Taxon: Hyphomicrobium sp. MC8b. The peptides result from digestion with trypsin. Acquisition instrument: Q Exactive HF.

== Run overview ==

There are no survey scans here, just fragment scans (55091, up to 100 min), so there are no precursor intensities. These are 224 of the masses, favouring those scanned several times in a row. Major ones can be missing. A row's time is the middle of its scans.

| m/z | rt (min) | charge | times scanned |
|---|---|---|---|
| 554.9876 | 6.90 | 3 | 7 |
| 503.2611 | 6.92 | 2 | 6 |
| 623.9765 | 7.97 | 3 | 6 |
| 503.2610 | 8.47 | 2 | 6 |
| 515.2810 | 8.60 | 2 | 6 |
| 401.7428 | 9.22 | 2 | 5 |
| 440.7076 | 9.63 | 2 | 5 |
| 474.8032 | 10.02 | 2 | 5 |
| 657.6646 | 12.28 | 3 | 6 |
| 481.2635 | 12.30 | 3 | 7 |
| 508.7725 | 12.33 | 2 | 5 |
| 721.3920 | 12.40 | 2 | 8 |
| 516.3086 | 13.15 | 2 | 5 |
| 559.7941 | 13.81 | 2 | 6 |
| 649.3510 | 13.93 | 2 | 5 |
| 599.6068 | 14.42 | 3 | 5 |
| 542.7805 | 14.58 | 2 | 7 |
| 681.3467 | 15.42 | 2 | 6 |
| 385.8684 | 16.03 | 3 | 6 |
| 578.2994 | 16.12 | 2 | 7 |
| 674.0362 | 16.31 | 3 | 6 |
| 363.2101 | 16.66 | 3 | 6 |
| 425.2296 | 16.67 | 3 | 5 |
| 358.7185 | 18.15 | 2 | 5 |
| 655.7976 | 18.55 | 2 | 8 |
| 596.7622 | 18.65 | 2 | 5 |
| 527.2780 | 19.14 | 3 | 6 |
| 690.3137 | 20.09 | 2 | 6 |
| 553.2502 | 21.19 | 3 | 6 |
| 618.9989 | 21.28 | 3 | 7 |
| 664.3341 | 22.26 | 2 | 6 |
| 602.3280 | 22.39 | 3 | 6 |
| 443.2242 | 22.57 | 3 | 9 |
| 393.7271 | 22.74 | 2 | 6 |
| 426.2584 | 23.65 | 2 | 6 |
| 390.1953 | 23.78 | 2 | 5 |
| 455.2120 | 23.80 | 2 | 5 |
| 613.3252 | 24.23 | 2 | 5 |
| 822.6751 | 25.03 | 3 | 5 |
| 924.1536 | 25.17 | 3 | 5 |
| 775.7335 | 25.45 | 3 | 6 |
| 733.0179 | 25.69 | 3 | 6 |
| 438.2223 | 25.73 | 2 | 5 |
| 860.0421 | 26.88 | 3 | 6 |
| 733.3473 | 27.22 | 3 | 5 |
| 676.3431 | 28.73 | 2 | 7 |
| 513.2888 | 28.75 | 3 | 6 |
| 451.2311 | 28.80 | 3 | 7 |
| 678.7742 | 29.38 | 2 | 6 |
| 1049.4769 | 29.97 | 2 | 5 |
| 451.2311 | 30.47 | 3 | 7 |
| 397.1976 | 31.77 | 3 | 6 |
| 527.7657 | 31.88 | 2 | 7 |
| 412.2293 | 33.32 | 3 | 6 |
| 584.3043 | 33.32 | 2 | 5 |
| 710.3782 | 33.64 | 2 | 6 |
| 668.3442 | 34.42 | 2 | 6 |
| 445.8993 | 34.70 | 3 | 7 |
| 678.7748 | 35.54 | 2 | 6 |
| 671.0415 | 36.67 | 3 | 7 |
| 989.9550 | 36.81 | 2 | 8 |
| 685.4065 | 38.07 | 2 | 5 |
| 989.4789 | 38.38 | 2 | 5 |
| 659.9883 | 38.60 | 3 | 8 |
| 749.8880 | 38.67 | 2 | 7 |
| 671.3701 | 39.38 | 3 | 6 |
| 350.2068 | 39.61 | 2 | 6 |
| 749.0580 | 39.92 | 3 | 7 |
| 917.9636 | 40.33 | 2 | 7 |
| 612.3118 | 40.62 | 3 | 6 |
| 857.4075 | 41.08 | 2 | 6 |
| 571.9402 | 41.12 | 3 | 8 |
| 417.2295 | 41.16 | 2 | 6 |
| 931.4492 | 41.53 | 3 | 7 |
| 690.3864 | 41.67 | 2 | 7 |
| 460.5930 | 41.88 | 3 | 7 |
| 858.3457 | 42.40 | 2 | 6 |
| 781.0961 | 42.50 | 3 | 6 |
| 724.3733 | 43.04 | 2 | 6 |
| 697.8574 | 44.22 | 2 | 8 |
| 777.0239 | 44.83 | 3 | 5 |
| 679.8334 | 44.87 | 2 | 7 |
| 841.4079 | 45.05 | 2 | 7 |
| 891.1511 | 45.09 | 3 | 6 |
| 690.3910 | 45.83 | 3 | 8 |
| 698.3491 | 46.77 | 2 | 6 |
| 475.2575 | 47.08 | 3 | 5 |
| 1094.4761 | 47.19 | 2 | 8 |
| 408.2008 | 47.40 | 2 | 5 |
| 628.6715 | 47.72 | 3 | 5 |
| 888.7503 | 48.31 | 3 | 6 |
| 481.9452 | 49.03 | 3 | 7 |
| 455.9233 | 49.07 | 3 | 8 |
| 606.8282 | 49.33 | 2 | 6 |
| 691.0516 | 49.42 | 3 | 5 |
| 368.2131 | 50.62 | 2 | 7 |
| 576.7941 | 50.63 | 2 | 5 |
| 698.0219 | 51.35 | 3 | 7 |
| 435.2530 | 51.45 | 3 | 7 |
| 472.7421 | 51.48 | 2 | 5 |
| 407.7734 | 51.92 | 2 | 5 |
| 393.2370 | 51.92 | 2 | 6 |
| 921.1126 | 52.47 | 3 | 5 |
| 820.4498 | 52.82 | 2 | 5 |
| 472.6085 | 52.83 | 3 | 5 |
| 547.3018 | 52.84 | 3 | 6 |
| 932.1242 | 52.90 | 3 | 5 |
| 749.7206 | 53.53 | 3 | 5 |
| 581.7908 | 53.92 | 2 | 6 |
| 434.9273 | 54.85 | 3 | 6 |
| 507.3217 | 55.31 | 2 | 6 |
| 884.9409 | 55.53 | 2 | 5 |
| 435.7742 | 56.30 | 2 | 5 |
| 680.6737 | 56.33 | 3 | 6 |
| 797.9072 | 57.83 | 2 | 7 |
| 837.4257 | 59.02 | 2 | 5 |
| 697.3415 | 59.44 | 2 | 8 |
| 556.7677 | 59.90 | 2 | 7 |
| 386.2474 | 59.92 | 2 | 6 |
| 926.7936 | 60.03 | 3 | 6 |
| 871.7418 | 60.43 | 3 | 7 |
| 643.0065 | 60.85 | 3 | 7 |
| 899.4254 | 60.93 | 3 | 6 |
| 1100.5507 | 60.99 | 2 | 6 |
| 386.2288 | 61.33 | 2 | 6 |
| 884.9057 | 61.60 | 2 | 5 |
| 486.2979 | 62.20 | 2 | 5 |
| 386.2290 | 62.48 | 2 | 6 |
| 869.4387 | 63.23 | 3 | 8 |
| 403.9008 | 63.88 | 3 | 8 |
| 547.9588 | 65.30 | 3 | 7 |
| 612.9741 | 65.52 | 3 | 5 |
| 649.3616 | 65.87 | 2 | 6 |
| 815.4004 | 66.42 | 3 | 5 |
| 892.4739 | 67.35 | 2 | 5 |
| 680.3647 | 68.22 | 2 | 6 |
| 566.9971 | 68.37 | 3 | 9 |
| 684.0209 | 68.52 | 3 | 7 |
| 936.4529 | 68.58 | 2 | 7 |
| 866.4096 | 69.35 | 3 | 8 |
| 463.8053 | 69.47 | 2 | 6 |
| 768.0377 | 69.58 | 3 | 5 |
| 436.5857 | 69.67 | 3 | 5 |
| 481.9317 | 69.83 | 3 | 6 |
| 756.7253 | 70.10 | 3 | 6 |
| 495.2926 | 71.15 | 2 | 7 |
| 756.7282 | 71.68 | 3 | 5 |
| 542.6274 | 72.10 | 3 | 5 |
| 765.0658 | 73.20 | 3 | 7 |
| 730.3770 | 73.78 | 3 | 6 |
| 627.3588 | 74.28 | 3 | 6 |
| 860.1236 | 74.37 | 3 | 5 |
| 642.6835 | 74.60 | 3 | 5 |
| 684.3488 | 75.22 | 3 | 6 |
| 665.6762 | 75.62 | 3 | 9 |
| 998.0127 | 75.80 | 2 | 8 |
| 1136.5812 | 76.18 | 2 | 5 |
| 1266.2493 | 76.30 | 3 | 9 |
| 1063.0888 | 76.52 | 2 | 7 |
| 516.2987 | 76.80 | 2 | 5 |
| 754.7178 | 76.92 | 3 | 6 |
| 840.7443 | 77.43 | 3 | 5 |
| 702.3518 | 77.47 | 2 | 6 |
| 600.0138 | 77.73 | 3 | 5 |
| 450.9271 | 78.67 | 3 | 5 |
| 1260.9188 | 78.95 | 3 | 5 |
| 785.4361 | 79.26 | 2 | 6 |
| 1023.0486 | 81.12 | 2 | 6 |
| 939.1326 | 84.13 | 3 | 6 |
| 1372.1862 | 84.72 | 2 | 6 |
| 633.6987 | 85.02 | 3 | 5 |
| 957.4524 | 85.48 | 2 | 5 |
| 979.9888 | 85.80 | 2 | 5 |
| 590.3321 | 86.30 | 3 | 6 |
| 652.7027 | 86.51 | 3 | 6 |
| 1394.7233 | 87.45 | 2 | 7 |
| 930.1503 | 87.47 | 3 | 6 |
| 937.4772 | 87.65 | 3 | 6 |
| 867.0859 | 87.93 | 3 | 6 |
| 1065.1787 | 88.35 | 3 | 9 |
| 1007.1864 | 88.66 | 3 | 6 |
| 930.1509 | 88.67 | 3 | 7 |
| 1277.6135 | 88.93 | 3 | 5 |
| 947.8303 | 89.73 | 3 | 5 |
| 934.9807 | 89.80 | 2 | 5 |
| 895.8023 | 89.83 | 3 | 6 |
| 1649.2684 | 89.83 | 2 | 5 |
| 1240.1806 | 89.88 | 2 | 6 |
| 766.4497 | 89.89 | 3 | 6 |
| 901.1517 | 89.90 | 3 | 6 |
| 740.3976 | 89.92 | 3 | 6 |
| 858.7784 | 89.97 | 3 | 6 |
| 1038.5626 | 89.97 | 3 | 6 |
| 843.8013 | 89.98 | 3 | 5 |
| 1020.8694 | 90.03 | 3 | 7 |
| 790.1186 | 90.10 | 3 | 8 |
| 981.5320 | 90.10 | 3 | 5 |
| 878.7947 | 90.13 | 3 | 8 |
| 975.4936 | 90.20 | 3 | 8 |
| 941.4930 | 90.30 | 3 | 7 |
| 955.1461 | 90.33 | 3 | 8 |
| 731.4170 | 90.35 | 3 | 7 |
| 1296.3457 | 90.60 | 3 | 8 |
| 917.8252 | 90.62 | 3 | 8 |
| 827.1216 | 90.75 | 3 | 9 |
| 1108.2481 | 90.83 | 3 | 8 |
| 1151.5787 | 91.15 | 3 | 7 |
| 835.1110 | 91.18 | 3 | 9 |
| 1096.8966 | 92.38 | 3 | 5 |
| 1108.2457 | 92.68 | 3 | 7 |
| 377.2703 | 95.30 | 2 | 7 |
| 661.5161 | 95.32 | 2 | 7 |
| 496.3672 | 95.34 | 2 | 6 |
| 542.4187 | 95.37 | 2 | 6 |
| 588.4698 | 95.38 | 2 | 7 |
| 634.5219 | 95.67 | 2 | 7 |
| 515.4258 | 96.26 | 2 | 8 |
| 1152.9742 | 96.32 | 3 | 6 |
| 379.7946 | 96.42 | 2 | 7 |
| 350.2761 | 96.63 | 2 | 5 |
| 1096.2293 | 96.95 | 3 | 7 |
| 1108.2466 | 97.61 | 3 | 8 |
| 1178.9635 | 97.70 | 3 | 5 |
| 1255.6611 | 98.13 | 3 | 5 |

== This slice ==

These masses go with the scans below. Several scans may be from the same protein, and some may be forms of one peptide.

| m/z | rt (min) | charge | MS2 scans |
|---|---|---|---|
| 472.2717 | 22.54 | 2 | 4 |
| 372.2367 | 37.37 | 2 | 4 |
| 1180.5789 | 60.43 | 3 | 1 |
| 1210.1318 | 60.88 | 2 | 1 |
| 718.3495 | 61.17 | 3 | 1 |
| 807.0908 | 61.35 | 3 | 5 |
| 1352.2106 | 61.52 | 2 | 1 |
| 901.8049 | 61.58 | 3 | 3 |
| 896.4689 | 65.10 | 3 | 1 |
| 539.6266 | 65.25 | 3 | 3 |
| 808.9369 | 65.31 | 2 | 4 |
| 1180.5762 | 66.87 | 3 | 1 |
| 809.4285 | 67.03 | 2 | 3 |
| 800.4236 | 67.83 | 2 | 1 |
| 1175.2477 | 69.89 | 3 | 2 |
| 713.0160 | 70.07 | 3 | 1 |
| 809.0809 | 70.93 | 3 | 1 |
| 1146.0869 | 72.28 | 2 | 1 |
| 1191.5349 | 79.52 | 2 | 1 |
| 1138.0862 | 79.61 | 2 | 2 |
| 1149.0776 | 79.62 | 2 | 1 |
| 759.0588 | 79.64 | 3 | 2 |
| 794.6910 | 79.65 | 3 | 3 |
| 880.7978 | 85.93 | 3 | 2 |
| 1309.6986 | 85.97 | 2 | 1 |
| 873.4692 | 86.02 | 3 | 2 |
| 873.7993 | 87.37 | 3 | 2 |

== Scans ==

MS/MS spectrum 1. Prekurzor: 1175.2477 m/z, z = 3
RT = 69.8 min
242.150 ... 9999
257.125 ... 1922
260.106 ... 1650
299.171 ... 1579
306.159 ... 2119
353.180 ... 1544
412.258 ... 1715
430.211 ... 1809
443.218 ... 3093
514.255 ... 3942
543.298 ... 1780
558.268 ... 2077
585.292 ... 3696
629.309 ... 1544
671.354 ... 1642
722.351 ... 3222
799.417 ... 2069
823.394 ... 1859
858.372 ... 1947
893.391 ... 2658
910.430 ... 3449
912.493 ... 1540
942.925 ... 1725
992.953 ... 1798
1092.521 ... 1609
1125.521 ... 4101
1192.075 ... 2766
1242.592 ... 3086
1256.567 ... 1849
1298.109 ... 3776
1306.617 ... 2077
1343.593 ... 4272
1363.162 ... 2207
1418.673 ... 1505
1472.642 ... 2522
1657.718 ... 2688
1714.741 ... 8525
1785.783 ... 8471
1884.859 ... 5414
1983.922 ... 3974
Fragment assignments: 306.159 [y2+], 443.218 [y3+], 514.255 [y4+], 585.292 [y5+], 722.351 [y6+], 823.394 [y7+], 910.430 [y8+], 1125.521 [y10+], 1256.567 [y11+], 1343.593 [y12+], 1472.642 [y13+], 1657.718 [y15+], 1714.741 [y16+], 1785.783 [y17+], 893.391 [y17++], 1884.859 [y18+], 942.925 [y18++], 1983.922 [y19+], 1092.521 [y21++], 1192.075 [y24++], 1242.592 [y25++], 1306.617 [y26++], 1363.162 [y27++], 242.150 [b3+], 412.258 [b5+], 543.298 [b6+], 671.354 [b7+], 799.417 [b8+], 912.493 [b9+], 1298.109 [y26-NH3++], 1418.673 [y28-NH3++], 257.125 [internal-QQ], 260.106 [internal-MQ], 430.211 [internal-LGMQ]
Candidate sequences:
1. AVALGMQQIQTGAASIVVAGGQESMSQSTHAAHMR (confident)
From: a variant or close relative of Beta-ketothiolase (HYPDE_37618, N0BGD4, Hyphomicrobium denitrificans)

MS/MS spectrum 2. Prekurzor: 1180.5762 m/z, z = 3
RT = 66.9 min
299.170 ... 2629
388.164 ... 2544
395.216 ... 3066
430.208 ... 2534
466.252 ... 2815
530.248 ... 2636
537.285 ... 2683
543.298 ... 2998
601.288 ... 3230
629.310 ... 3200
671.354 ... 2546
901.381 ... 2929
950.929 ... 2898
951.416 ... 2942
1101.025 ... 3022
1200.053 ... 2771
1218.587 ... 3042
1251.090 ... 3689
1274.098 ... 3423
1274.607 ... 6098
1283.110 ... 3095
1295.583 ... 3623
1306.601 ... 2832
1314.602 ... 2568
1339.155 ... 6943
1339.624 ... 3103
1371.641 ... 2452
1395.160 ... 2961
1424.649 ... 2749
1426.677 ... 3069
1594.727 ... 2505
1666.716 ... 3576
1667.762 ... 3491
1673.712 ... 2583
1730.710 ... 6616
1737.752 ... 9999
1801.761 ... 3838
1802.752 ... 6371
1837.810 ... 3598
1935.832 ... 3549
Relative to scan 1, the neutral mass is about 15.99 Da heavier. Recurring here: scan 1's b6+ and b7+. Moved by the same mass: that scan's y4+ to 530.248, y5+ to 601.288, y15+ to 1673.712, y16+ to 1730.710, y17+ to 1801.761.
Fragment assignments: 530.248 [y4+], 601.288 [y5+], 1673.712 [y15+], 1730.710 [y16+], 1801.761 [y17+], 901.381 [y17++], 950.929 [y18++], 1200.053 [y24++], 1314.602 [y26++], 543.298 [b6+], 671.354 [b7+], 395.216 [y3-CH4SO+], 466.252 [y4-CH4SO+], 537.285 [y5-CH4SO+], 1295.583 [y12-CH4SO+], 1426.677 [y28-NH3++], 388.164 [internal-MQQ], 430.208 [internal-LGMQ], 1802.752 [y17+ isotope]
Candidate sequences:
1. AVALGMQQIQTGAASIVVAGGQESMSQSTHAAHM(+15.99)R (probable)
From: a variant or close relative of Beta-ketothiolase (HYPDE_37618, N0BGD4, Hyphomicrobium denitrificans)

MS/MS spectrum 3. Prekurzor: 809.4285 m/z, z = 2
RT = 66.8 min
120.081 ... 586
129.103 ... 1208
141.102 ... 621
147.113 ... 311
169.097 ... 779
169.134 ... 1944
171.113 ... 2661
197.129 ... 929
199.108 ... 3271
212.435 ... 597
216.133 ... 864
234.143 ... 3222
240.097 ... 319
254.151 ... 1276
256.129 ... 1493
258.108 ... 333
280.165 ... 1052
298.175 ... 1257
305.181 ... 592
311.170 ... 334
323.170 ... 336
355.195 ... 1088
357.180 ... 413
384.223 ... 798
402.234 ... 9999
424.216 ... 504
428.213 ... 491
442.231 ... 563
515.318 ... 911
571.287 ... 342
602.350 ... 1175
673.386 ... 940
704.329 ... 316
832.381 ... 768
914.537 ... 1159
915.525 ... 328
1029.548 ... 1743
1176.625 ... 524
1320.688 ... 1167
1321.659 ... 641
Fragment assignments: 147.113 [y1+], 234.143 [y2+], 305.181 [y3+], 402.234 [y4+], 515.318 [y5+], 602.350 [y6+], 673.386 [y7+], 914.537 [y10+], 1029.548 [y11+], 1176.625 [y12+], 1320.688 [y14+], 199.108 [b2+], 298.175 [b3+], 355.195 [b4+], 442.231 [b5+], 704.329 [b7+], 832.381 [b9+], 129.103 [y1-H2O+], 216.133 [y2-H2O+], 384.223 [y4-H2O+], 280.165 [b3-H2O+], 424.216 [b5-H2O+], 571.287 [b6-H2O+], 171.113 [a2+], 141.102 [internal-PA-CO], 169.097 [internal-PA], 169.134 [internal-PV-CO], 197.129 [internal-PV], 254.151 [internal-PVG], 256.129 [internal-PAS], 120.081 [imm. F]
Candidate sequences:
1. TPVGSFN(+0.98)GALASLPASK (confident)
From: Beta-ketothiolase (HYPDE_37618, N0BGD4, Hyphomicrobium denitrificans)

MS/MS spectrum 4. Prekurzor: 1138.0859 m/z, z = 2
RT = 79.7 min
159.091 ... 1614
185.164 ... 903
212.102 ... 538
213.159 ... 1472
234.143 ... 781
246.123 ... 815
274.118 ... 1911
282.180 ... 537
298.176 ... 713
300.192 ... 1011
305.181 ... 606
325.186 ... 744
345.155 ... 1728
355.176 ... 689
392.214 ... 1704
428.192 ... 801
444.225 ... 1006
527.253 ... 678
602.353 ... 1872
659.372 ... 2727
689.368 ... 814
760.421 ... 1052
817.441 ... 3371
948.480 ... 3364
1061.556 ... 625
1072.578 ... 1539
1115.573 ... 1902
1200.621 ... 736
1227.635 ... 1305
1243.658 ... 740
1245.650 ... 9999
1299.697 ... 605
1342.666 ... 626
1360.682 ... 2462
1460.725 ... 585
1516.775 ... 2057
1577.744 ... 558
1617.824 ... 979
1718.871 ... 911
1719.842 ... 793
Fragment assignments: 234.143 [y2+], 305.181 [y3+], 392.214 [y4+], 602.353 [y6+], 659.372 [y7+], 760.421 [y8+], 817.441 [y9+], 948.480 [y10+], 1061.556 [y11+], 1245.650 [y13+], 1360.682 [y14+], 1516.775 [y16+], 1617.824 [y17+], 1718.871 [y18+], 213.159 [b2+], 300.192 [b3+], 1227.635 [y13-H2O+], 1342.666 [y14-H2O+], 282.180 [b3-H2O+], 185.164 [a2+], 246.123 [internal-SW-CO], 274.118 [internal-SW], 298.176 [internal-PSI], 345.155 [internal-SWA], 444.225 [internal-VSWA], 159.091 [imm. W]
Candidate sequences:
1. IVSWATTGVDPSIMGTGPISASK (confident)
From: Beta-ketothiolase (HYPDE_37618, N0BGD4, Hyphomicrobium denitrificans)

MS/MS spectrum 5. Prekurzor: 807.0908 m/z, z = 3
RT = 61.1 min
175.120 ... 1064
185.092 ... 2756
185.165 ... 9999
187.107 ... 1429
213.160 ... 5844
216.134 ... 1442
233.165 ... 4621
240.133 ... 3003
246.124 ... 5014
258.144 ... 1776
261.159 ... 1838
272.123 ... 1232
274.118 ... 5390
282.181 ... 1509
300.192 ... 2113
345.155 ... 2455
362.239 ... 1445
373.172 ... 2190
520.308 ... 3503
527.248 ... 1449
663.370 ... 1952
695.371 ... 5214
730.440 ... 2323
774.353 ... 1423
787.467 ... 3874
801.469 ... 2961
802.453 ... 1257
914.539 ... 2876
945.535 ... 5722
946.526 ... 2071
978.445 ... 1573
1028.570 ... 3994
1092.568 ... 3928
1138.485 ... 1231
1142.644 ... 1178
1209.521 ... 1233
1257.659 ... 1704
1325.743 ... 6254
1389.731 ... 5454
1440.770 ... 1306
Compared with scan 4, this peptide measures about 144.09 Da heavier. Shared peaks include scan 4's b2+ and b3+. Shifted by that mass: that scan's y10+ to 1092.568 (y11+ here), y13+ to 1389.731 (y14+ here).
Fragment assignments: 362.239 [y3+], 520.308 [y5+], 730.440 [y7+], 787.467 [y8+], 945.535 [y10+], 1092.568 [y11+], 1389.731 [y14+], 695.371 [y14++], 213.160 [b2+], 300.192 [b3+], 1028.570 [y11-CH4SO+], 1325.743 [y14-CH4SO+], 663.370 [y14-CH4SO++], 1440.770 [y15-CH4SO+], 282.181 [b3-H2O+], 185.165 [a2+], 185.092 [internal-PS], 187.107 [internal-VS], 216.134 [internal-SK], 240.133 [internal-TGV-H2O], 246.124 [internal-SW-CO], 258.144 [internal-TGV], 272.123 [internal-GVD], 274.118 [internal-SW], 345.155 [internal-SWA], 373.172 [internal-TGVD]
Candidate sequences:
1. IVSWATTGVDPSIM(+15.99)GTGPISASKK (probable)
From: Beta-ketothiolase (HYPDE_37618, N0BGD4, Hyphomicrobium denitrificans)

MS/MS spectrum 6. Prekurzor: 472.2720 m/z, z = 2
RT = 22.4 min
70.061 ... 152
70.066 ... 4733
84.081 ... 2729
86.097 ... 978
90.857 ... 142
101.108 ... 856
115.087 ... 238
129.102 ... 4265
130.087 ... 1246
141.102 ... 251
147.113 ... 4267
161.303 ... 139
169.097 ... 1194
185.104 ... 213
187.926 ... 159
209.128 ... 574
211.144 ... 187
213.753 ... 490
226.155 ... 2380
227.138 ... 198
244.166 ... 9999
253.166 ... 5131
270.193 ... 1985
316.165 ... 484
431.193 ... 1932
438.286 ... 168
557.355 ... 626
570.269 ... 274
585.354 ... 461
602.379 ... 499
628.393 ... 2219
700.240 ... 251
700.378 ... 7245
Fragment assignments: 147.113 [y1+], 244.166 [y2+], 270.193 [b2+], 438.286 [b4+], 585.354 [b5+], 700.378 [b6+], 129.102 [y1-H2O+], 130.087 [y1-NH3+], 226.155 [y2-H2O+], 227.138 [y2-NH3+], 253.166 [b2-NH3+], 557.355 [a5+], 141.102 [internal-PA-CO], 169.097 [internal-PA], 316.165 [internal-PAF], 431.193 [internal-PAFD], 70.066 [imm. P], 84.081 [imm. K-NH3], 86.097 [imm. L/I], 101.108 [imm. K]
Candidate sequences:
1. LRPAFDPK (confident)
From: Beta-ketothiolase (HYPDE_37618, N0BGD4, Hyphomicrobium denitrificans)

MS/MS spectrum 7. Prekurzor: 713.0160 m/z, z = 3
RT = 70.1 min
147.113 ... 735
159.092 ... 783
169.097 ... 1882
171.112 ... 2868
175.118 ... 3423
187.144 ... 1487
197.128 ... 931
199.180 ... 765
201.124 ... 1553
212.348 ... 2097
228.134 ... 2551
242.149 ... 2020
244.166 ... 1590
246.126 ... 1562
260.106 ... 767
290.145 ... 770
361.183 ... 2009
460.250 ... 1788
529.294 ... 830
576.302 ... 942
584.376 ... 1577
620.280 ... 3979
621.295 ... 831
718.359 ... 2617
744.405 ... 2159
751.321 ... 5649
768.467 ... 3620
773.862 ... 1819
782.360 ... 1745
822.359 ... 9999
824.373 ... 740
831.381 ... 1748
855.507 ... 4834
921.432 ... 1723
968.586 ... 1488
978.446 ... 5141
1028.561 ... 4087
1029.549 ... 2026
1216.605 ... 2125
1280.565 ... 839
Fragment assignments: 290.145 [y2+], 361.183 [y3+], 460.250 [y4+], 620.280 [y5+], 751.321 [y6+], 822.359 [y7+], 921.432 [y8+], 978.446 [y9+], 1280.565 [y13+], 584.376 [b6+], 744.405 [b7+], 1028.561 [b11+], 1216.605 [b13+], 169.097 [b2-NH3+], 171.112 [internal-GL], 228.134 [internal-IGG], 242.149 [internal-GLA], 260.106 [internal-C(+57.02)V]
Candidate sequences:
1. KGLATLC(+57.02)IGGGMGVAMC(+57.02)VARD (confident)
From: Beta-ketothiolase (HYPDE_37618, N0BGD4, Hyphomicrobium denitrificans)

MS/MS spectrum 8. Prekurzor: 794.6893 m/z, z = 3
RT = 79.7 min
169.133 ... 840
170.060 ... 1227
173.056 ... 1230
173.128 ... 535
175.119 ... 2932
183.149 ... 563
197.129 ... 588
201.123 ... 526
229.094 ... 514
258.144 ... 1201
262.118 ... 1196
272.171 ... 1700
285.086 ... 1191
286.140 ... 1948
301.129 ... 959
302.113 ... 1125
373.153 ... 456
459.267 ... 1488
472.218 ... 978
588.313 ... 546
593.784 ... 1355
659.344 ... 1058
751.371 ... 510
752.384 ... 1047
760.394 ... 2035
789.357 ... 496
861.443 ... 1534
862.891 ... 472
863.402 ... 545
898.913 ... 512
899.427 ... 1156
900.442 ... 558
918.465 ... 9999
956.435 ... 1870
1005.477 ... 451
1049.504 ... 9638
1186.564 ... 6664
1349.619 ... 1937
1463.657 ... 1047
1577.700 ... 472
Fragment assignments: 175.119 [y1+], 459.267 [y4+], 588.313 [y5+], 659.344 [y6+], 760.394 [y7+], 861.443 [y8+], 918.465 [y9+], 1049.504 [y10+], 1186.564 [y11+], 593.784 [y11++], 1349.619 [y12+], 1463.657 [y13+], 1577.700 [y14+], 789.357 [y14++], 862.891 [y15++], 173.056 [b2+], 286.140 [b3+], 472.218 [b4+], 900.442 [y9-H2O+], 258.144 [a3+], 229.094 [internal-NN], 262.118 [internal-FN], 301.129 [internal-YH], 302.113 [internal-WD], 373.153 [internal-WDA]
Candidate sequences:
1. DGLWDAFNNYHMGTTAENVAR (confident)
From: Beta-ketothiolase (HYPDE_37618, N0BGD4, Hyphomicrobium denitrificans)

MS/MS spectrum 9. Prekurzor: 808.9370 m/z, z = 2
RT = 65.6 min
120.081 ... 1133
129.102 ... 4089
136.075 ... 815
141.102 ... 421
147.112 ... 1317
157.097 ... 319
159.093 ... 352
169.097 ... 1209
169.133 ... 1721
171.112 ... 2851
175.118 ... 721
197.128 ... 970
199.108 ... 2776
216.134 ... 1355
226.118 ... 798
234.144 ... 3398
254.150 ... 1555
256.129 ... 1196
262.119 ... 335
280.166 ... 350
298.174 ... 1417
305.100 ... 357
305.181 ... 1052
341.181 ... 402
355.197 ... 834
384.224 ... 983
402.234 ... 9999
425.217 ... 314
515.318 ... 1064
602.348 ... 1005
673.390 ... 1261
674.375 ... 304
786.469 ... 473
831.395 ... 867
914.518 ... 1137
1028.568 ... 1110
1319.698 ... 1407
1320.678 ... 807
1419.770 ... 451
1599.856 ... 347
Relative to scan 3, the neutral mass is about 0.98 Da lighter. Shared peaks include scan 3's y1+, y2+, y3+, y4+, y5+, y6+, y7+ and y10+. Moved by the same mass: that scan's b9+ to 831.395, y11+ to 1028.568, y14+ to 1319.698.
Fragment assignments: 147.112 [y1+], 234.144 [y2+], 305.181 [y3+], 402.234 [y4+], 515.318 [y5+], 602.348 [y6+], 673.390 [y7+], 786.469 [y8+], 914.518 [y10+], 1028.568 [y11+], 1319.698 [y14+], 199.108 [b2+], 298.174 [b3+], 355.197 [b4+], 831.395 [b9+], 129.102 [y1-H2O+], 216.134 [y2-H2O+], 384.224 [y4-H2O+], 280.166 [b3-H2O+], 171.112 [a2+], 141.102 [internal-PA-CO], 157.097 [internal-VG], 169.097 [internal-PA], 169.133 [internal-PV-CO], 197.128 [internal-PV], 254.150 [internal-PVG], 256.129 [internal-PAS], 262.119 [internal-FN], 341.181 [internal-PVGS], 120.081 [imm. F]
Candidate sequences:
1. TPVGSFNGALASLPASK (confident)
From: Beta-ketothiolase (HYPDE_37618, N0BGD4, Hyphomicrobium denitrificans)

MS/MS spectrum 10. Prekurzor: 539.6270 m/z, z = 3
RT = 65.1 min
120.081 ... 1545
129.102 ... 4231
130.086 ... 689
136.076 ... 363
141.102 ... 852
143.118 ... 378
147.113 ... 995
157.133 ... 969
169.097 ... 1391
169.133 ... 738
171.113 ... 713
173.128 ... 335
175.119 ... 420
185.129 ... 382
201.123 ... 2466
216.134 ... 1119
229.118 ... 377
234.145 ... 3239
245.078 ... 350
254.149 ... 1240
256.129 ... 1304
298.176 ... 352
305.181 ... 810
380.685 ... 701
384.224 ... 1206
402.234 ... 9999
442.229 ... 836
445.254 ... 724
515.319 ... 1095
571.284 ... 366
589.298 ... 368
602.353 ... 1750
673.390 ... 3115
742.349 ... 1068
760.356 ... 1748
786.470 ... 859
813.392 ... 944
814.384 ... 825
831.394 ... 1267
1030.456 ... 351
The same neutral mass as scan 9, in a different charge state. The peaks in common include scan 9's y1+, y2+, y3+, y4+, y5+, y6+, y7+ and y8+.
Fragment assignments: 147.113 [y1+], 234.145 [y2+], 305.181 [y3+], 402.234 [y4+], 515.319 [y5+], 602.353 [y6+], 673.390 [y7+], 786.470 [y8+], 298.176 [b3+], 442.229 [b5+], 589.298 [b6+], 760.356 [b8+], 831.394 [b9+], 129.102 [y1-H2O+], 130.086 [y1-NH3+], 216.134 [y2-H2O+], 384.224 [y4-H2O+], 571.284 [b6-H2O+], 742.349 [b8-H2O+], 813.392 [b9-H2O+], 171.113 [a2+], 141.102 [internal-PA-CO], 157.133 [internal-AL-CO], 169.097 [internal-PA], 173.128 [internal-SL-CO], 185.129 [internal-AL], 201.123 [internal-SL], 254.149 [internal-PVG], 256.129 [internal-PAS], 120.081 [imm. F]
Candidate sequences:
1. TPVGSFNGALASLPASK (confident)
From: Beta-ketothiolase (HYPDE_37618, N0BGD4, Hyphomicrobium denitrificans)

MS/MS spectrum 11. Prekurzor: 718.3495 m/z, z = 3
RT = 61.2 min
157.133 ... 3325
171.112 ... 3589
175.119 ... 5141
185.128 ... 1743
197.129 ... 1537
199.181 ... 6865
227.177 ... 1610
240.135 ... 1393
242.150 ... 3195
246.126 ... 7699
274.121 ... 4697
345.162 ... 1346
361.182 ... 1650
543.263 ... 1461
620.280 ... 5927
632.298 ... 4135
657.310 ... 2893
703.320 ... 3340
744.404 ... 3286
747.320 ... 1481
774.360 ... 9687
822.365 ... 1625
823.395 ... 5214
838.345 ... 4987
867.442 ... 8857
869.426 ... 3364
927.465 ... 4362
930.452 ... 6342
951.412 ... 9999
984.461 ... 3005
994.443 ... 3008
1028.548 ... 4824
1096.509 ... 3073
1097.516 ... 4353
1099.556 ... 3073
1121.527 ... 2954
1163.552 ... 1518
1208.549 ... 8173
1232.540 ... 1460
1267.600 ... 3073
Compared with scan 7, the neutral mass is about 16.00 Da heavier. The peaks in common include scan 7's b7+, b11+, y3+ and y5+. Shifted by that mass: that scan's y7+ to 838.345, y9+ to 994.443.
Fragment assignments: 361.182 [y3+], 620.280 [y5+], 838.345 [y7+], 994.443 [y9+], 984.461 [y19++], 744.404 [b7+], 1028.548 [b11+], 703.320 [y6-CH4SO+], 1232.540 [y13-CH4SO+]
Candidate sequences:
1. KGLATLC(+57.02)IGGGMGVAM(+15.99)C(+57.02)VARD (probable)
From: Beta-ketothiolase (HYPDE_37618, N0BGD4, Hyphomicrobium denitrificans)

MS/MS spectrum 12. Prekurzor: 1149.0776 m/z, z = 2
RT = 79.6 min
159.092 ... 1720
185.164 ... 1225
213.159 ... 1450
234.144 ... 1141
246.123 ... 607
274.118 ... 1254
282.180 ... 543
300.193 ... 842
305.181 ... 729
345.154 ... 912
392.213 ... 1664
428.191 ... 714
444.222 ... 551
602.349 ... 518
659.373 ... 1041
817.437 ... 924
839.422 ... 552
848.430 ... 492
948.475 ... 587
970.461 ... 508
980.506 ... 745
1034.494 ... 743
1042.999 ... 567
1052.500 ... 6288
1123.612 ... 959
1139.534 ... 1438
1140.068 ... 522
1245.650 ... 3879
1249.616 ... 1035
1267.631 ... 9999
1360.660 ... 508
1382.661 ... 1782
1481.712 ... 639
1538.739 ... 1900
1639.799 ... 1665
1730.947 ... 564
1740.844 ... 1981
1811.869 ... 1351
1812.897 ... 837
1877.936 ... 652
Relative to scan 4, the neutral mass is about 21.98 Da heavier. Shared peaks include that scan's y2+, y3+, y4+, y6+, y7+, y9+, y10+ and y13+. Shifted by that mass: scan 4's y14+ to 1382.661, y16+ to 1538.739, y17+ to 1639.799, y18+ to 1740.844.
Fragment assignments: 234.144 [y2+], 305.181 [y3+], 392.213 [y4+], 602.349 [y6+], 659.373 [y7+], 817.437 [y9+], 948.475 [y10+], 1245.650 [y13+], 1382.661 [y14+], 1481.712 [y15+], 1538.739 [y16+], 1639.799 [y17+], 1740.844 [y18+], 1811.869 [y19+], 1042.999 [y21++], 213.159 [b2+], 300.193 [b3+], 1052.500 [b10+], 282.180 [b3-H2O+], 1034.494 [b10-H2O+], 185.164 [a2+], 1140.068 [p-H2O++], 246.123 [internal-SW-CO], 274.118 [internal-SW], 345.154 [internal-SWA], 444.222 [internal-VSWA], 159.092 [imm. W]
Candidate sequences:
1. IVSWATTGVDPSIMGTGPISASK, carrying a sodium ion in place of a proton (+21.982 Da) at an undetermined site (probable)
From: Beta-ketothiolase (HYPDE_37618, N0BGD4, Hyphomicrobium denitrificans)

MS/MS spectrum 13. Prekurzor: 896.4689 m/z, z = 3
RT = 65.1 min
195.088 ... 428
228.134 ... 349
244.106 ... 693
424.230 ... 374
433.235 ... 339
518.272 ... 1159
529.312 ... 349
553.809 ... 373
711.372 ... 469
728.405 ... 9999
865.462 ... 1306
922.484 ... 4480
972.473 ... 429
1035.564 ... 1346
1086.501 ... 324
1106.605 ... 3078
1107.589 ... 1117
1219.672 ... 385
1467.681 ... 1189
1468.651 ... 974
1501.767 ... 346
Fragment assignments: none
Candidate sequences: no peptide assigned

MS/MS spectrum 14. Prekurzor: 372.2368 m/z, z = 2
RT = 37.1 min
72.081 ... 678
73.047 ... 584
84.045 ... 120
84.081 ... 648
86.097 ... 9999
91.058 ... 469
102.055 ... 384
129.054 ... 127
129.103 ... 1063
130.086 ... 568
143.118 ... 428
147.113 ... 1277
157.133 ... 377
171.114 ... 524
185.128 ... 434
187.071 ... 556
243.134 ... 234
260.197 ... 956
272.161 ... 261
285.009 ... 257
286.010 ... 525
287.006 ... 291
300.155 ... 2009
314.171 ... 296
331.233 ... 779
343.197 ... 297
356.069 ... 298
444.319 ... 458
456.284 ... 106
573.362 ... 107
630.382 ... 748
Fragment assignments: 147.113 [y1+], 260.197 [y2+], 331.233 [y3+], 444.319 [y4+], 573.362 [y5+], 630.382 [y6+], 171.114 [b2+], 300.155 [b3+], 129.103 [y1-H2O+], 130.086 [y1-NH3+], 143.118 [a2+], 272.161 [a3+], 157.133 [internal-IA-CO], 185.128 [internal-IA], 187.071 [internal-GE], 243.134 [internal-EI], 314.171 [internal-EIA], 84.045 [imm. E-H2O], 84.081 [imm. K-NH3], 86.097 [imm. L/I], 102.055 [imm. E]
Candidate sequences:
1. LGEIAIK (confident)
From: Beta-ketothiolase (HYPDE_37618, N0BGD4, Hyphomicrobium denitrificans)

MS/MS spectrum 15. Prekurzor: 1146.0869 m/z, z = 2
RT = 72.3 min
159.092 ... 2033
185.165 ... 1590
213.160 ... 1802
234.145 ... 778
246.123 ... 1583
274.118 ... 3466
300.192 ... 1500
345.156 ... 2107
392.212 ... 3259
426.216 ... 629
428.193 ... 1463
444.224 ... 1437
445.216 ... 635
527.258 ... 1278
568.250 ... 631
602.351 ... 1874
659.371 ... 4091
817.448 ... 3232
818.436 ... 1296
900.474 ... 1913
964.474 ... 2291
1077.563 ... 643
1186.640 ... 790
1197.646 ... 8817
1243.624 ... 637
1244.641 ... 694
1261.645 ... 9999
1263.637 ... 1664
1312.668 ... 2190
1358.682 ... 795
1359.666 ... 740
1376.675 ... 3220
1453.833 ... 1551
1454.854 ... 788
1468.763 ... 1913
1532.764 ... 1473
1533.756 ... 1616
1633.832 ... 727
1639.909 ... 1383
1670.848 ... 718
Relative to scan 4, the neutral mass is about 16.00 Da heavier. The peaks in common include that scan's b2+, b3+, y2+, y4+, y6+, y7+ and y9+. Moved by the same mass: that scan's y10+ to 964.474, y11+ to 1077.563, y13+ to 1261.645, y14+ to 1376.675, y16+ to 1532.764.
Fragment assignments: 234.145 [y2+], 392.212 [y4+], 602.351 [y6+], 659.371 [y7+], 817.448 [y9+], 964.474 [y10+], 1077.563 [y11+], 1261.645 [y13+], 1376.675 [y14+], 1532.764 [y16+], 213.160 [b2+], 300.192 [b3+], 900.474 [y10-CH4SO+], 1197.646 [y13-CH4SO+], 1243.624 [y13-H2O+], 1312.668 [y14-CH4SO+], 1468.763 [y16-CH4SO+], 185.165 [a2+], 246.123 [internal-SW-CO], 274.118 [internal-SW], 345.156 [internal-SWA], 444.224 [internal-VSWA], 159.092 [imm. W], 1533.756 [y16+ isotope]
Candidate sequences:
1. IVSWATTGVDPSIM(+15.99)GTGPISASK (confident)
From: Beta-ketothiolase (HYPDE_37618, N0BGD4, Hyphomicrobium denitrificans)

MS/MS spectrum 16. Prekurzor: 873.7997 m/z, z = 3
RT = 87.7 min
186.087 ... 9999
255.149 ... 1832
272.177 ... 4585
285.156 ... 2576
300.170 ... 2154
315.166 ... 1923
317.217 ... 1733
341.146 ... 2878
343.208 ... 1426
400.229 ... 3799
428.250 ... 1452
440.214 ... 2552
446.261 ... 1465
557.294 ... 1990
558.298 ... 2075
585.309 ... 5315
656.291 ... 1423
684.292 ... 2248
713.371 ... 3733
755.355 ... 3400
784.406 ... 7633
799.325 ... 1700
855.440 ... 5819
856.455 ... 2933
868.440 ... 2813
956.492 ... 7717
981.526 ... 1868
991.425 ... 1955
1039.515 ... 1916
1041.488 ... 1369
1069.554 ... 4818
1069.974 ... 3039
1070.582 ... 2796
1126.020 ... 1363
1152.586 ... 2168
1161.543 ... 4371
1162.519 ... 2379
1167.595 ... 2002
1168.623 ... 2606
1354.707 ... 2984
Fragment assignments: 343.208 [y3+], 400.229 [y4+], 585.309 [y6+], 713.371 [y7+], 784.406 [y8+], 855.440 [y9+], 956.492 [y10+], 1354.707 [y14+], 186.087 [b2+], 285.156 [b3+], 1039.515 [b11+], 1152.586 [b12+], 341.146 [internal-PAGD], 440.214 [internal-PAGDV]
Candidate sequences:
1. ANVPAGDVSEVILGQ(+0.98)VLTAAQGQGPAR (likely)
2. ANVPAGDVSEVILGQVLTAAQGQGPAR isolated at M+1 (unlikely)
The extra dalton could be deamidation or an isotope peak.
From: a variant or close relative of Beta-ketothiolase (HYPDE_37618, N0BGD4, Hyphomicrobium denitrificans)

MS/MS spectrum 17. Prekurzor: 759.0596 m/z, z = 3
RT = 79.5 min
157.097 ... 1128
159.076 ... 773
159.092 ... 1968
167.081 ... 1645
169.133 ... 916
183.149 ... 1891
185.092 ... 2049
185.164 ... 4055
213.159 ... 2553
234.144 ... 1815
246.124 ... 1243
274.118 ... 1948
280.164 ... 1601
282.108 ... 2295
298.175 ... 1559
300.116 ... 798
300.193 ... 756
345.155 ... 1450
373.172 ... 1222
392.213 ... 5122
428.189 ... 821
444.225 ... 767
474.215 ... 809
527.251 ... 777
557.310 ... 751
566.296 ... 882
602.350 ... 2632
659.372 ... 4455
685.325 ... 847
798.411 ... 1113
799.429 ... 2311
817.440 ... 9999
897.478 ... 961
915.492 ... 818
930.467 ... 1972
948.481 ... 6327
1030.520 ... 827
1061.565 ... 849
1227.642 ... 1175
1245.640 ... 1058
The same neutral mass as scan 4, in a different charge state and at about the same time. Recurring here: scan 4's y2+, y4+, y6+, y7+, y9+, y10+, y11+ and y13+.
Fragment assignments: 234.144 [y2+], 392.213 [y4+], 602.350 [y6+], 659.372 [y7+], 817.440 [y9+], 948.481 [y10+], 1061.565 [y11+], 1245.640 [y13+], 213.159 [b2+], 300.193 [b3+], 557.310 [b5+], 915.492 [b9+], 1030.520 [b10+], 799.429 [y9-H2O+], 930.467 [y10-H2O+], 1227.642 [y13-H2O+], 798.411 [b8-H2O+], 897.478 [b9-H2O+], 185.164 [a2+], 157.097 [internal-GV], 159.076 [internal-TG], 167.081 [internal-PS-H2O], 185.092 [internal-PS], 246.124 [internal-SW-CO], 274.118 [internal-SW], 280.164 [internal-PSI-H2O], 282.108 [internal-DPS-H2O], 298.175 [internal-PSI], 300.116 [internal-DPS], 345.155 [internal-SWA], 373.172 [internal-TGVD], 444.225 [internal-VSWA], 159.092 [imm. W]
Candidate sequences:
1. IVSWATTGVDPSIMGTGPISASK (confident)
From: Beta-ketothiolase (HYPDE_37618, N0BGD4, Hyphomicrobium denitrificans)

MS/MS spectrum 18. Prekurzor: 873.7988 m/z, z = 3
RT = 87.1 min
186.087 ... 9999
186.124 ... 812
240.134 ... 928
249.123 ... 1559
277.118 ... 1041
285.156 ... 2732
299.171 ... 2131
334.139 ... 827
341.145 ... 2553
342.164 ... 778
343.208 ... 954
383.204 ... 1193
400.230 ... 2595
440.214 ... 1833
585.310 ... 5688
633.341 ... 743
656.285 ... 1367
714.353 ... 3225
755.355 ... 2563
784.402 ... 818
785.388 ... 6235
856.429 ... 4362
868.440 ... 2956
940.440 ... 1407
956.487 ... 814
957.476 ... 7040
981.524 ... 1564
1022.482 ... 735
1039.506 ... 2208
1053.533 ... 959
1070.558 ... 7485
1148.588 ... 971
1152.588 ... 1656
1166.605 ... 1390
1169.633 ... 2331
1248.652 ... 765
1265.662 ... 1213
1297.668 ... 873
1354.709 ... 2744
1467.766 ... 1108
Fragment assignments: 343.208 [y3+], 400.230 [y4+], 585.310 [y6+], 714.353 [y7+], 785.388 [y8+], 856.429 [y9+], 957.476 [y10+], 1070.558 [y11+], 1169.633 [y12+], 1354.709 [y14+], 186.087 [b2+], 285.156 [b3+], 940.440 [b10+], 1039.506 [b11+], 1152.588 [b12+], 1265.662 [b13+], 383.204 [y4-NH3+], 1053.533 [y11-NH3+], 1022.482 [b11-NH3+], 1248.652 [b13-NH3+], 299.171 [internal-LGQ], 341.145 [internal-PAGD], 440.214 [internal-PAGDV]
Candidate sequences:
1. ANVPAGDVSEVILGQVLTAAQ(+0.98)GQGPAR (confident)
From: a variant or close relative of Beta-ketothiolase (HYPDE_37618, N0BGD4, Hyphomicrobium denitrificans)

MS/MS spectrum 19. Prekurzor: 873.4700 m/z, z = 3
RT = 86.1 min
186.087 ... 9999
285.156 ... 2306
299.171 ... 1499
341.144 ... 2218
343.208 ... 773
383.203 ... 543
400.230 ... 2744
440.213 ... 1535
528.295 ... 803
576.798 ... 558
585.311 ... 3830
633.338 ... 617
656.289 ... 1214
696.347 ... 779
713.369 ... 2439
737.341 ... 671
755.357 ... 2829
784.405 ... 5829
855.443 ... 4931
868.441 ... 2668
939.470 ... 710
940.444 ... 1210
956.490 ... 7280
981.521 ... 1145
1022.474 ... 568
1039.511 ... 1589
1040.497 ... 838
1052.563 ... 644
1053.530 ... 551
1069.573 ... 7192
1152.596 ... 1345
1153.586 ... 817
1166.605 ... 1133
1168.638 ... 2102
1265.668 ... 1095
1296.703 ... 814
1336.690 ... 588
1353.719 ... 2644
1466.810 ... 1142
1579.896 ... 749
Against scan 18, this peptide measures about 0.99 Da lighter. Recurring here: scan 18's b3+, b10+, b11+, b12+, b13+, y3+, y4+ and y6+. Shifted by that mass: that scan's y7+ to 713.369, y8+ to 784.405, y9+ to 855.443, y10+ to 956.490, y11+ to 1069.573.
Fragment assignments: 343.208 [y3+], 400.230 [y4+], 528.295 [y5+], 585.311 [y6+], 713.369 [y7+], 784.405 [y8+], 855.443 [y9+], 956.490 [y10+], 1069.573 [y11+], 1168.638 [y12+], 1296.703 [y13+], 1353.719 [y14+], 1466.810 [y15+], 1579.896 [y16+], 186.087 [b2+], 285.156 [b3+], 940.444 [b10+], 1039.511 [b11+], 1152.596 [b12+], 1265.668 [b13+], 383.203 [y4-NH3+], 696.347 [y7-NH3+], 939.470 [y10-NH3+], 1336.690 [y14-NH3+], 1022.474 [b11-NH3+], 299.171 [internal-LGQ], 341.144 [internal-PAGD], 440.213 [internal-PAGDV]
Candidate sequences:
1. ANVPAGDVSEVILGQVLTAAQGQGPAR (confident)
From: a variant or close relative of Beta-ketothiolase (HYPDE_37618, N0BGD4, Hyphomicrobium denitrificans)

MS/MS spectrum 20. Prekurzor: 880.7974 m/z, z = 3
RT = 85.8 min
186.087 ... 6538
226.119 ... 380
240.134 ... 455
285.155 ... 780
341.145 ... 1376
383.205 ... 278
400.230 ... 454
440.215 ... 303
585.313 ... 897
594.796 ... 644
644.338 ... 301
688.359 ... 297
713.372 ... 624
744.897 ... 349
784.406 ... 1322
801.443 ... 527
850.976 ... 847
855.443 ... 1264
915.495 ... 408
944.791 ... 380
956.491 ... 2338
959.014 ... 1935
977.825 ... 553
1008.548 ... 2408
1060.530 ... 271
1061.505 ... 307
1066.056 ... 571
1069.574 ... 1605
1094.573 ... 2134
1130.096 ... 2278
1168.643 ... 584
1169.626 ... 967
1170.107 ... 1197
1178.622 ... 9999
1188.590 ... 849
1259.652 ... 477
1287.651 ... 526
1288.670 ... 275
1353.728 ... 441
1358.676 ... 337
Fragment assignments: none
Candidate sequences: none found

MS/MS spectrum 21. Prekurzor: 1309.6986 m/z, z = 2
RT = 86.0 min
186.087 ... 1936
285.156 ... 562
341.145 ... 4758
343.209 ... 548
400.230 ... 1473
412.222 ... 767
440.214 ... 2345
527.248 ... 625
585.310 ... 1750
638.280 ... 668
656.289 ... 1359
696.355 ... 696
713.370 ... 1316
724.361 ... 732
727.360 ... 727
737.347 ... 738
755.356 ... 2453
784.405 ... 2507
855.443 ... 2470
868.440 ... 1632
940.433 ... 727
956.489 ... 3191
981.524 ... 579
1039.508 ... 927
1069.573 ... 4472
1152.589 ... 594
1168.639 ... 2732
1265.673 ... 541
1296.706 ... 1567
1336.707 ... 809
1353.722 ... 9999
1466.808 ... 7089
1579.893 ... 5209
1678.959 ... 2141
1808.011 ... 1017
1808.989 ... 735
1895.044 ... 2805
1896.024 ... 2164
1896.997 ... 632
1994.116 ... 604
Same neutral mass as scan 19, at another charge and at about the same time. The peaks in common include that scan's y9+, y10+, y11+, y12+, y13+, y14+, y15+ and y16+.
Fragment assignments: 343.209 [y3+], 400.230 [y4+], 585.310 [y6+], 713.370 [y7+], 784.405 [y8+], 855.443 [y9+], 956.489 [y10+], 1069.573 [y11+], 1168.639 [y12+], 1296.706 [y13+], 1353.722 [y14+], 1466.808 [y15+], 1579.893 [y16+], 1678.959 [y17+], 1808.011 [y18+], 1895.044 [y19+], 1994.116 [y20+], 186.087 [b2+], 285.156 [b3+], 724.361 [b8+], 940.433 [b10+], 1039.508 [b11+], 1152.589 [b12+], 1265.673 [b13+], 1336.707 [y14-NH3+], 341.145 [internal-PAGD], 440.214 [internal-PAGDV], 527.248 [internal-PAGDVS]
Candidate sequences:
1. ANVPAGDVSEVILGQVLTAAQGQGPAR (confident)
From: a variant or close relative of Beta-ketothiolase (HYPDE_37618, N0BGD4, Hyphomicrobium denitrificans)

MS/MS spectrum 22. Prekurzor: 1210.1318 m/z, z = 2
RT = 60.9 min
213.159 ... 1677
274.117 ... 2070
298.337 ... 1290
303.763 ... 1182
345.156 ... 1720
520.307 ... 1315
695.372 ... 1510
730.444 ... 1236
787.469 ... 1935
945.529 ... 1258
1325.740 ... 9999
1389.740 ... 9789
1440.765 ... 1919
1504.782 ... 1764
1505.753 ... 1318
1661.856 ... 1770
The same neutral mass as scan 5, in a different charge state and at about the same time. Shared peaks include that scan's b2+, y5+, y7+, y8+, y10+, y14+ and y14++.
Fragment assignments: 520.307 [y5+], 730.444 [y7+], 787.469 [y8+], 945.529 [y10+], 1389.740 [y14+], 695.372 [y14++], 1504.782 [y15+], 213.159 [b2+], 1325.740 [y14-CH4SO+], 1440.765 [y15-CH4SO+], 274.117 [internal-SW], 345.156 [internal-SWA]
Candidate sequences:
1. IVSWATTGVDPSIM(+15.99)GTGPISASKK (probable)
From: Beta-ketothiolase (HYPDE_37618, N0BGD4, Hyphomicrobium denitrificans)

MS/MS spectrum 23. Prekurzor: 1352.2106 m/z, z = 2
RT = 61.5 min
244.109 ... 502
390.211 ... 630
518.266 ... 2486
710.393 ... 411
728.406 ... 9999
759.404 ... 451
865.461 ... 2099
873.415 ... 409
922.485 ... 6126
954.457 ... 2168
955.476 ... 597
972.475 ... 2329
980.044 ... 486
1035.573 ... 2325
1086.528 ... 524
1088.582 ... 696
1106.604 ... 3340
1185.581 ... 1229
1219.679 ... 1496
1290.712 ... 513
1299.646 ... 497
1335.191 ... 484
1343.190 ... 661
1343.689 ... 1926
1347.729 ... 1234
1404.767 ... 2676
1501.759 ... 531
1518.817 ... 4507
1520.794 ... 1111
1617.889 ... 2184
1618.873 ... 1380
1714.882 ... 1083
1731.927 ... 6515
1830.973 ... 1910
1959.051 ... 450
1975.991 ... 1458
Fragment assignments: 390.211 [y4+], 518.266 [y6+], 728.406 [y8+], 865.461 [y9+], 922.485 [y10+], 1035.573 [y11+], 1106.604 [y12+], 1219.679 [y13+], 1290.712 [y14+], 1347.729 [y15+], 1404.767 [y16+], 1518.817 [y17+], 1617.889 [y18+], 1731.927 [y19+], 1830.973 [y20+], 1959.051 [y21+], 980.044 [y21++], 873.415 [b8+], 972.475 [b9+], 1086.528 [b10+], 1185.581 [b11+], 1299.646 [b12+], 1975.991 [b20+], 710.393 [y8-H2O+], 1088.582 [y12-H2O+], 1501.759 [y17-NH3+], 1714.882 [y19-NH3+], 954.457 [b9-H2O+], 1343.190 [p-H2O++], 1343.689 [p-NH3++], 244.109 [internal-GW]
Candidate sequences:
1. GLGWDTDKVNVNGGAIAIGHPIGASGAR (probable)
From: Beta-ketothiolase (HYPDE_37618, N0BGD4, Hyphomicrobium denitrificans)

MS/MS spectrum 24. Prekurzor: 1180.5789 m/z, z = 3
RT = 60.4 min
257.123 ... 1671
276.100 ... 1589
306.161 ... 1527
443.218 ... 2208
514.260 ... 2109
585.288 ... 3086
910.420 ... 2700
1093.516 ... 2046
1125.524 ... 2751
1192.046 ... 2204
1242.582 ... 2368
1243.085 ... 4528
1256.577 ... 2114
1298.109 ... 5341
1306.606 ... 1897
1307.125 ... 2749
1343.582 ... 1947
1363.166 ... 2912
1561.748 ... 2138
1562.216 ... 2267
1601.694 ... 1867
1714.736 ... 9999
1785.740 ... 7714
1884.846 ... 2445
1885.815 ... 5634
Compared with scan 1, this peptide measures about 15.99 Da heavier. Recurring here: scan 1's y10+, y11+, y12+, y16+, y18+, y25++, y26++ and y27++.
Fragment assignments: 306.161 [y2+], 443.218 [y3+], 514.260 [y4+], 585.288 [y5+], 910.420 [y8+], 1125.524 [y10+], 1256.577 [y11+], 1343.582 [y12+], 1714.736 [y16+], 1884.846 [y18+], 1192.046 [y24++], 1242.582 [y25++], 1306.606 [y26++], 1363.166 [y27++], 1298.109 [y26-NH3++], 257.123 [internal-QQ], 276.100 [internal-M(+15.99)Q], 1243.085 [y25++ isotope]
Candidate sequences:
1. AVALGM(+15.99)QQIQTGAASIVVAGGQESMSQSTHAAHMR (probable)
From: a variant or close relative of Beta-ketothiolase (HYPDE_37618, N0BGD4, Hyphomicrobium denitrificans)

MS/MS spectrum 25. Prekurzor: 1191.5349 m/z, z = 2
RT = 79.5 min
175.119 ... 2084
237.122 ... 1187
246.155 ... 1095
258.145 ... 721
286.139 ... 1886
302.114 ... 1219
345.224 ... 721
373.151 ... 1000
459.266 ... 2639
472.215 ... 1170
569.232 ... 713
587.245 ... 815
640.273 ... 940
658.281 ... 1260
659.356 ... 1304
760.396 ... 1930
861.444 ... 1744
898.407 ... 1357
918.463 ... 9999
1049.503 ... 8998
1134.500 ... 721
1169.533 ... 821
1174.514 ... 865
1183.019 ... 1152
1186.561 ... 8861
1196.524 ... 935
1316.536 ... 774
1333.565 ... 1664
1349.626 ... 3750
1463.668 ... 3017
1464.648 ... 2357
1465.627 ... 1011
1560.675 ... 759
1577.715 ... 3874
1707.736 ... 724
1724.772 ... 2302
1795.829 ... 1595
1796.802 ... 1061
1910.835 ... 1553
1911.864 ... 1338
The same neutral mass as scan 8, in a different charge state and at about the same time. Shared peaks include scan 8's y7+, y8+, y9+, y10+, y11+, y12+, y13+ and y14+.
Fragment assignments: 175.119 [y1+], 246.155 [y2+], 345.224 [y3+], 459.266 [y4+], 659.356 [y6+], 760.396 [y7+], 861.444 [y8+], 918.463 [y9+], 1049.503 [y10+], 1186.561 [y11+], 1349.626 [y12+], 1463.668 [y13+], 1577.715 [y14+], 1724.772 [y15+], 1795.829 [y16+], 898.407 [y16++], 1910.835 [y17+], 286.139 [b3+], 472.215 [b4+], 587.245 [b5+], 658.281 [b6+], 1333.565 [b11+], 1169.533 [y11-NH3+], 1560.675 [y14-NH3+], 1707.736 [y15-NH3+], 569.232 [b5-H2O+], 640.273 [b6-H2O+], 1316.536 [b11-NH3+], 258.145 [a3+], 1183.019 [p-NH3++], 302.114 [internal-WD], 373.151 [internal-WDA]
Candidate sequences:
1. DGLWDAFNNYHMGTTAENVAR (confident)
From: Beta-ketothiolase (HYPDE_37618, N0BGD4, Hyphomicrobium denitrificans)

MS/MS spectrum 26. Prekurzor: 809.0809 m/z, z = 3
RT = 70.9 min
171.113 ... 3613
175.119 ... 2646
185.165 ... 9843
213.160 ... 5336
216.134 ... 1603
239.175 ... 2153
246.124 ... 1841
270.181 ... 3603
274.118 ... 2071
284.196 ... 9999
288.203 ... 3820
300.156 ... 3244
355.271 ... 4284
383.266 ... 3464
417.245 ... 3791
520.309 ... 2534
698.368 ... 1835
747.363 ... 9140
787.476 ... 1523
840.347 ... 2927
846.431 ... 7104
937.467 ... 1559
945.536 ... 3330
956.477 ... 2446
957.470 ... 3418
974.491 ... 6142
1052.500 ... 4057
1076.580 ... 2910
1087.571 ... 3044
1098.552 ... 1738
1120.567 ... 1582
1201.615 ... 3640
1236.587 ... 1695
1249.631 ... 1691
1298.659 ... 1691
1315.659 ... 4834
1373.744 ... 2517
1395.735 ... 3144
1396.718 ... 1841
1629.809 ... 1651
Fragment assignments: 520.309 [y5+], 945.536 [y10+], 1076.580 [y11+], 1373.744 [y14+], 213.160 [b2+], 1052.500 [b10+], 1236.587 [b12+], 747.363 [y15-NH3++], 185.165 [a2+]
Candidate sequences:
1. IVSWATTGVDPSIMGTGPISASKK with a sodium ion in place of a proton (+21.982 Da) (unlocalised) (possible)
From: Beta-ketothiolase (HYPDE_37618, N0BGD4, Hyphomicrobium denitrificans), if the peptide is right

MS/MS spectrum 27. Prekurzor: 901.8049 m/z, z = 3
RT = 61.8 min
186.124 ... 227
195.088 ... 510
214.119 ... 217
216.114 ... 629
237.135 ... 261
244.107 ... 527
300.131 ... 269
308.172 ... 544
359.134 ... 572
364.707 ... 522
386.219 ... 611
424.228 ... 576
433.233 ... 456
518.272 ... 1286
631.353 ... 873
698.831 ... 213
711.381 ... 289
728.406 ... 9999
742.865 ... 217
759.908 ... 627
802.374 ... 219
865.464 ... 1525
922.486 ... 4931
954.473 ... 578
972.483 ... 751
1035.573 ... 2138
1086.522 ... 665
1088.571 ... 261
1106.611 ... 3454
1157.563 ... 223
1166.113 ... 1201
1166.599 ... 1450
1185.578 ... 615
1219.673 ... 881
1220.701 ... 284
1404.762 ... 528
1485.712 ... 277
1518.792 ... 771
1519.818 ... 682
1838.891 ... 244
The same neutral mass as scan 23, at another charge and at about the same time. Recurring here: scan 23's y8+, y9+, y10+, y11+, y12+, y13+, y16+ and y17+.
Fragment assignments: 518.272 [y6+], 631.353 [y7+], 728.406 [y8+], 364.707 [y8++], 865.464 [y9+], 433.233 [y9++], 922.486 [y10+], 1035.573 [y11+], 1106.611 [y12+], 1219.673 [y13+], 1404.762 [y16+], 1518.792 [y17+], 759.908 [y17++], 972.483 [b9+], 1086.522 [b10+], 1185.578 [b11+], 742.865 [b15++], 711.381 [y8-NH3+], 424.228 [y9-H2O++], 954.473 [b9-H2O+], 698.831 [b14-NH3++], 186.124 [internal-VN-CO], 195.088 [internal-GH], 214.119 [internal-VN], 216.114 [internal-GW-CO], 244.107 [internal-GW], 300.131 [internal-NGGA], 308.172 [internal-IGH], 359.134 [internal-GWD]
Candidate sequences:
1. GLGWDTDKVNVNGGAIAIGHPIGASGAR (probable)
From: Beta-ketothiolase (HYPDE_37618, N0BGD4, Hyphomicrobium denitrificans)

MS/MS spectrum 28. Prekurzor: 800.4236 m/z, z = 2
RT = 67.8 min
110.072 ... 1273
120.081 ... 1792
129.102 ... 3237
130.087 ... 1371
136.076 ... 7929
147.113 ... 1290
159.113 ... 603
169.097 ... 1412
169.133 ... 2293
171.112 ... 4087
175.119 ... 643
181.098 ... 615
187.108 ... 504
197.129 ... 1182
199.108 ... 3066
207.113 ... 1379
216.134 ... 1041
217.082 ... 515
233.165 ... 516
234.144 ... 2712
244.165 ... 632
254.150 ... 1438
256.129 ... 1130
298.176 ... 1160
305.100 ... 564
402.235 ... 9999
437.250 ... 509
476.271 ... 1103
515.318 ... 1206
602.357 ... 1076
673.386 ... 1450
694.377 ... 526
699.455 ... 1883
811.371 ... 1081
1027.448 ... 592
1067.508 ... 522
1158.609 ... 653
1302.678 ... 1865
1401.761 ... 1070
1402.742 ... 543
Relative to scan 10, this peptide measures about 17.03 Da lighter. Recurring here: scan 10's b3+, y1+, y2+, y4+, y5+, y6+ and y7+.
Fragment assignments: 147.113 [y1+], 234.144 [y2+], 402.235 [y4+], 515.318 [y5+], 602.357 [y6+], 673.386 [y7+], 1158.609 [y12+], 1302.678 [y14+], 1401.761 [y15+], 199.108 [b2+], 298.176 [b3+], 129.102 [y1-H2O+], 130.087 [y1-NH3+], 216.134 [y2-H2O+], 181.098 [b2-H2O+], 1067.508 [b12-H2O+], 171.112 [a2+], 169.097 [internal-PA], 169.133 [internal-PV-CO], 197.129 [internal-PV], 254.150 [internal-PVG], 256.129 [internal-PAS], 120.081 [imm. F]
Candidate sequences:
1. TPVGSFN(-17.03)GALASLPASK (likely)
From: Beta-ketothiolase (HYPDE_37618, N0BGD4, Hyphomicrobium denitrificans), if the peptide is right

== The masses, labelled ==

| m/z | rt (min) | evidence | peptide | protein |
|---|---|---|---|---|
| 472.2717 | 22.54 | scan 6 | LRPAFDPK | Beta-ketothiolase (N0BGD4) |
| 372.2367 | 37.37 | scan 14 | LGEIAIK | Beta-ketothiolase (N0BGD4) |
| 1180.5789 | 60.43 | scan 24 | AVALGM(+15.99)QQIQTGAASIVVAGGQESMSQSTHAAHMR | a variant or close relative of Beta-ketothiolase (N0BGD4) |
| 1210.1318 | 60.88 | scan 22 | IVSWATTGVDPSIM(+15.99)GTGPISASKK | Beta-ketothiolase (N0BGD4) |
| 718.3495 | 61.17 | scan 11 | KGLATLC(+57.02)IGGGMGVAM(+15.99)C(+57.02)VARD | Beta-ketothiolase (N0BGD4) |
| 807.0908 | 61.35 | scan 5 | IVSWATTGVDPSIM(+15.99)GTGPISASKK | Beta-ketothiolase (N0BGD4) |
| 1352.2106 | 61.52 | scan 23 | GLGWDTDKVNVNGGAIAIGHPIGASGAR | Beta-ketothiolase (N0BGD4) |
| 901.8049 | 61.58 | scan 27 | GLGWDTDKVNVNGGAIAIGHPIGASGAR | Beta-ketothiolase (N0BGD4) |
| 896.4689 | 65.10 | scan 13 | unassigned | - |
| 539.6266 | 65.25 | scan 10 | TPVGSFNGALASLPASK | Beta-ketothiolase (N0BGD4) |
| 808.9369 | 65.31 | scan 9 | TPVGSFNGALASLPASK | Beta-ketothiolase (N0BGD4) |
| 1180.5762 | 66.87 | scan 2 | AVALGMQQIQTGAASIVVAGGQESMSQSTHAAHM(+15.99)R | a variant or close relative of Beta-ketothiolase (N0BGD4) |
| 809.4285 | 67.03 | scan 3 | TPVGSFN(+0.98)GALASLPASK | Beta-ketothiolase (N0BGD4) |
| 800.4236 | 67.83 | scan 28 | TPVGSFN(-17.03)GALASLPASK (uncertain) | Beta-ketothiolase (N0BGD4), if the peptide is right |
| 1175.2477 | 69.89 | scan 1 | AVALGMQQIQTGAASIVVAGGQESMSQSTHAAHMR | a variant or close relative of Beta-ketothiolase (N0BGD4) |
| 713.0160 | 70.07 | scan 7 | KGLATLC(+57.02)IGGGMGVAMC(+57.02)VARD | Beta-ketothiolase (N0BGD4) |
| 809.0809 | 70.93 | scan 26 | IVSWATTGVDPSIMGTGPISASKK with a sodium ion in place of a proton (+21.982 Da) (unlocalised) (only a guess) | Beta-ketothiolase (N0BGD4), if the peptide is right |
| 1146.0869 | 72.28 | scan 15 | IVSWATTGVDPSIM(+15.99)GTGPISASK | Beta-ketothiolase (N0BGD4) |
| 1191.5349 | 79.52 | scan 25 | DGLWDAFNNYHMGTTAENVAR | Beta-ketothiolase (N0BGD4) |
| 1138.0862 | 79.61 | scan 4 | IVSWATTGVDPSIMGTGPISASK | Beta-ketothiolase (N0BGD4) |
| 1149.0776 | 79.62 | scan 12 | IVSWATTGVDPSIMGTGPISASK plus a sodium ion in place of a proton (+21.982 Da), site not determined | Beta-ketothiolase (N0BGD4) |
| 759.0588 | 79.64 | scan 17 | IVSWATTGVDPSIMGTGPISASK | Beta-ketothiolase (N0BGD4) |
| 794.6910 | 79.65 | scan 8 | DGLWDAFNNYHMGTTAENVAR | Beta-ketothiolase (N0BGD4) |
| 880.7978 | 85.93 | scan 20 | unassigned | - |
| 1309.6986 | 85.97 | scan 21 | ANVPAGDVSEVILGQVLTAAQGQGPAR | a variant or close relative of Beta-ketothiolase (N0BGD4) |
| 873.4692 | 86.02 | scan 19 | ANVPAGDVSEVILGQVLTAAQGQGPAR | a variant or close relative of Beta-ketothiolase (N0BGD4) |
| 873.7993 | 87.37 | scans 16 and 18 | ANVPAGDVSEVILGQVLTAAQ(+0.98)GQGPAR | a variant or close relative of Beta-ketothiolase (N0BGD4) |

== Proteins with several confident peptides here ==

- Scans 1, 2, 3, 4, 5, 6, 7, 8, 9, 10, 11, 12, 14, 15, 16, 17, 18, 19, 21, 22, 23, 24, 25 and 27: 10 peptides of Beta-ketothiolase (HYPDE_37618, N0BGD4, Hyphomicrobium denitrificans) or of its close relatives. Scans 26 and 28 may belong here too.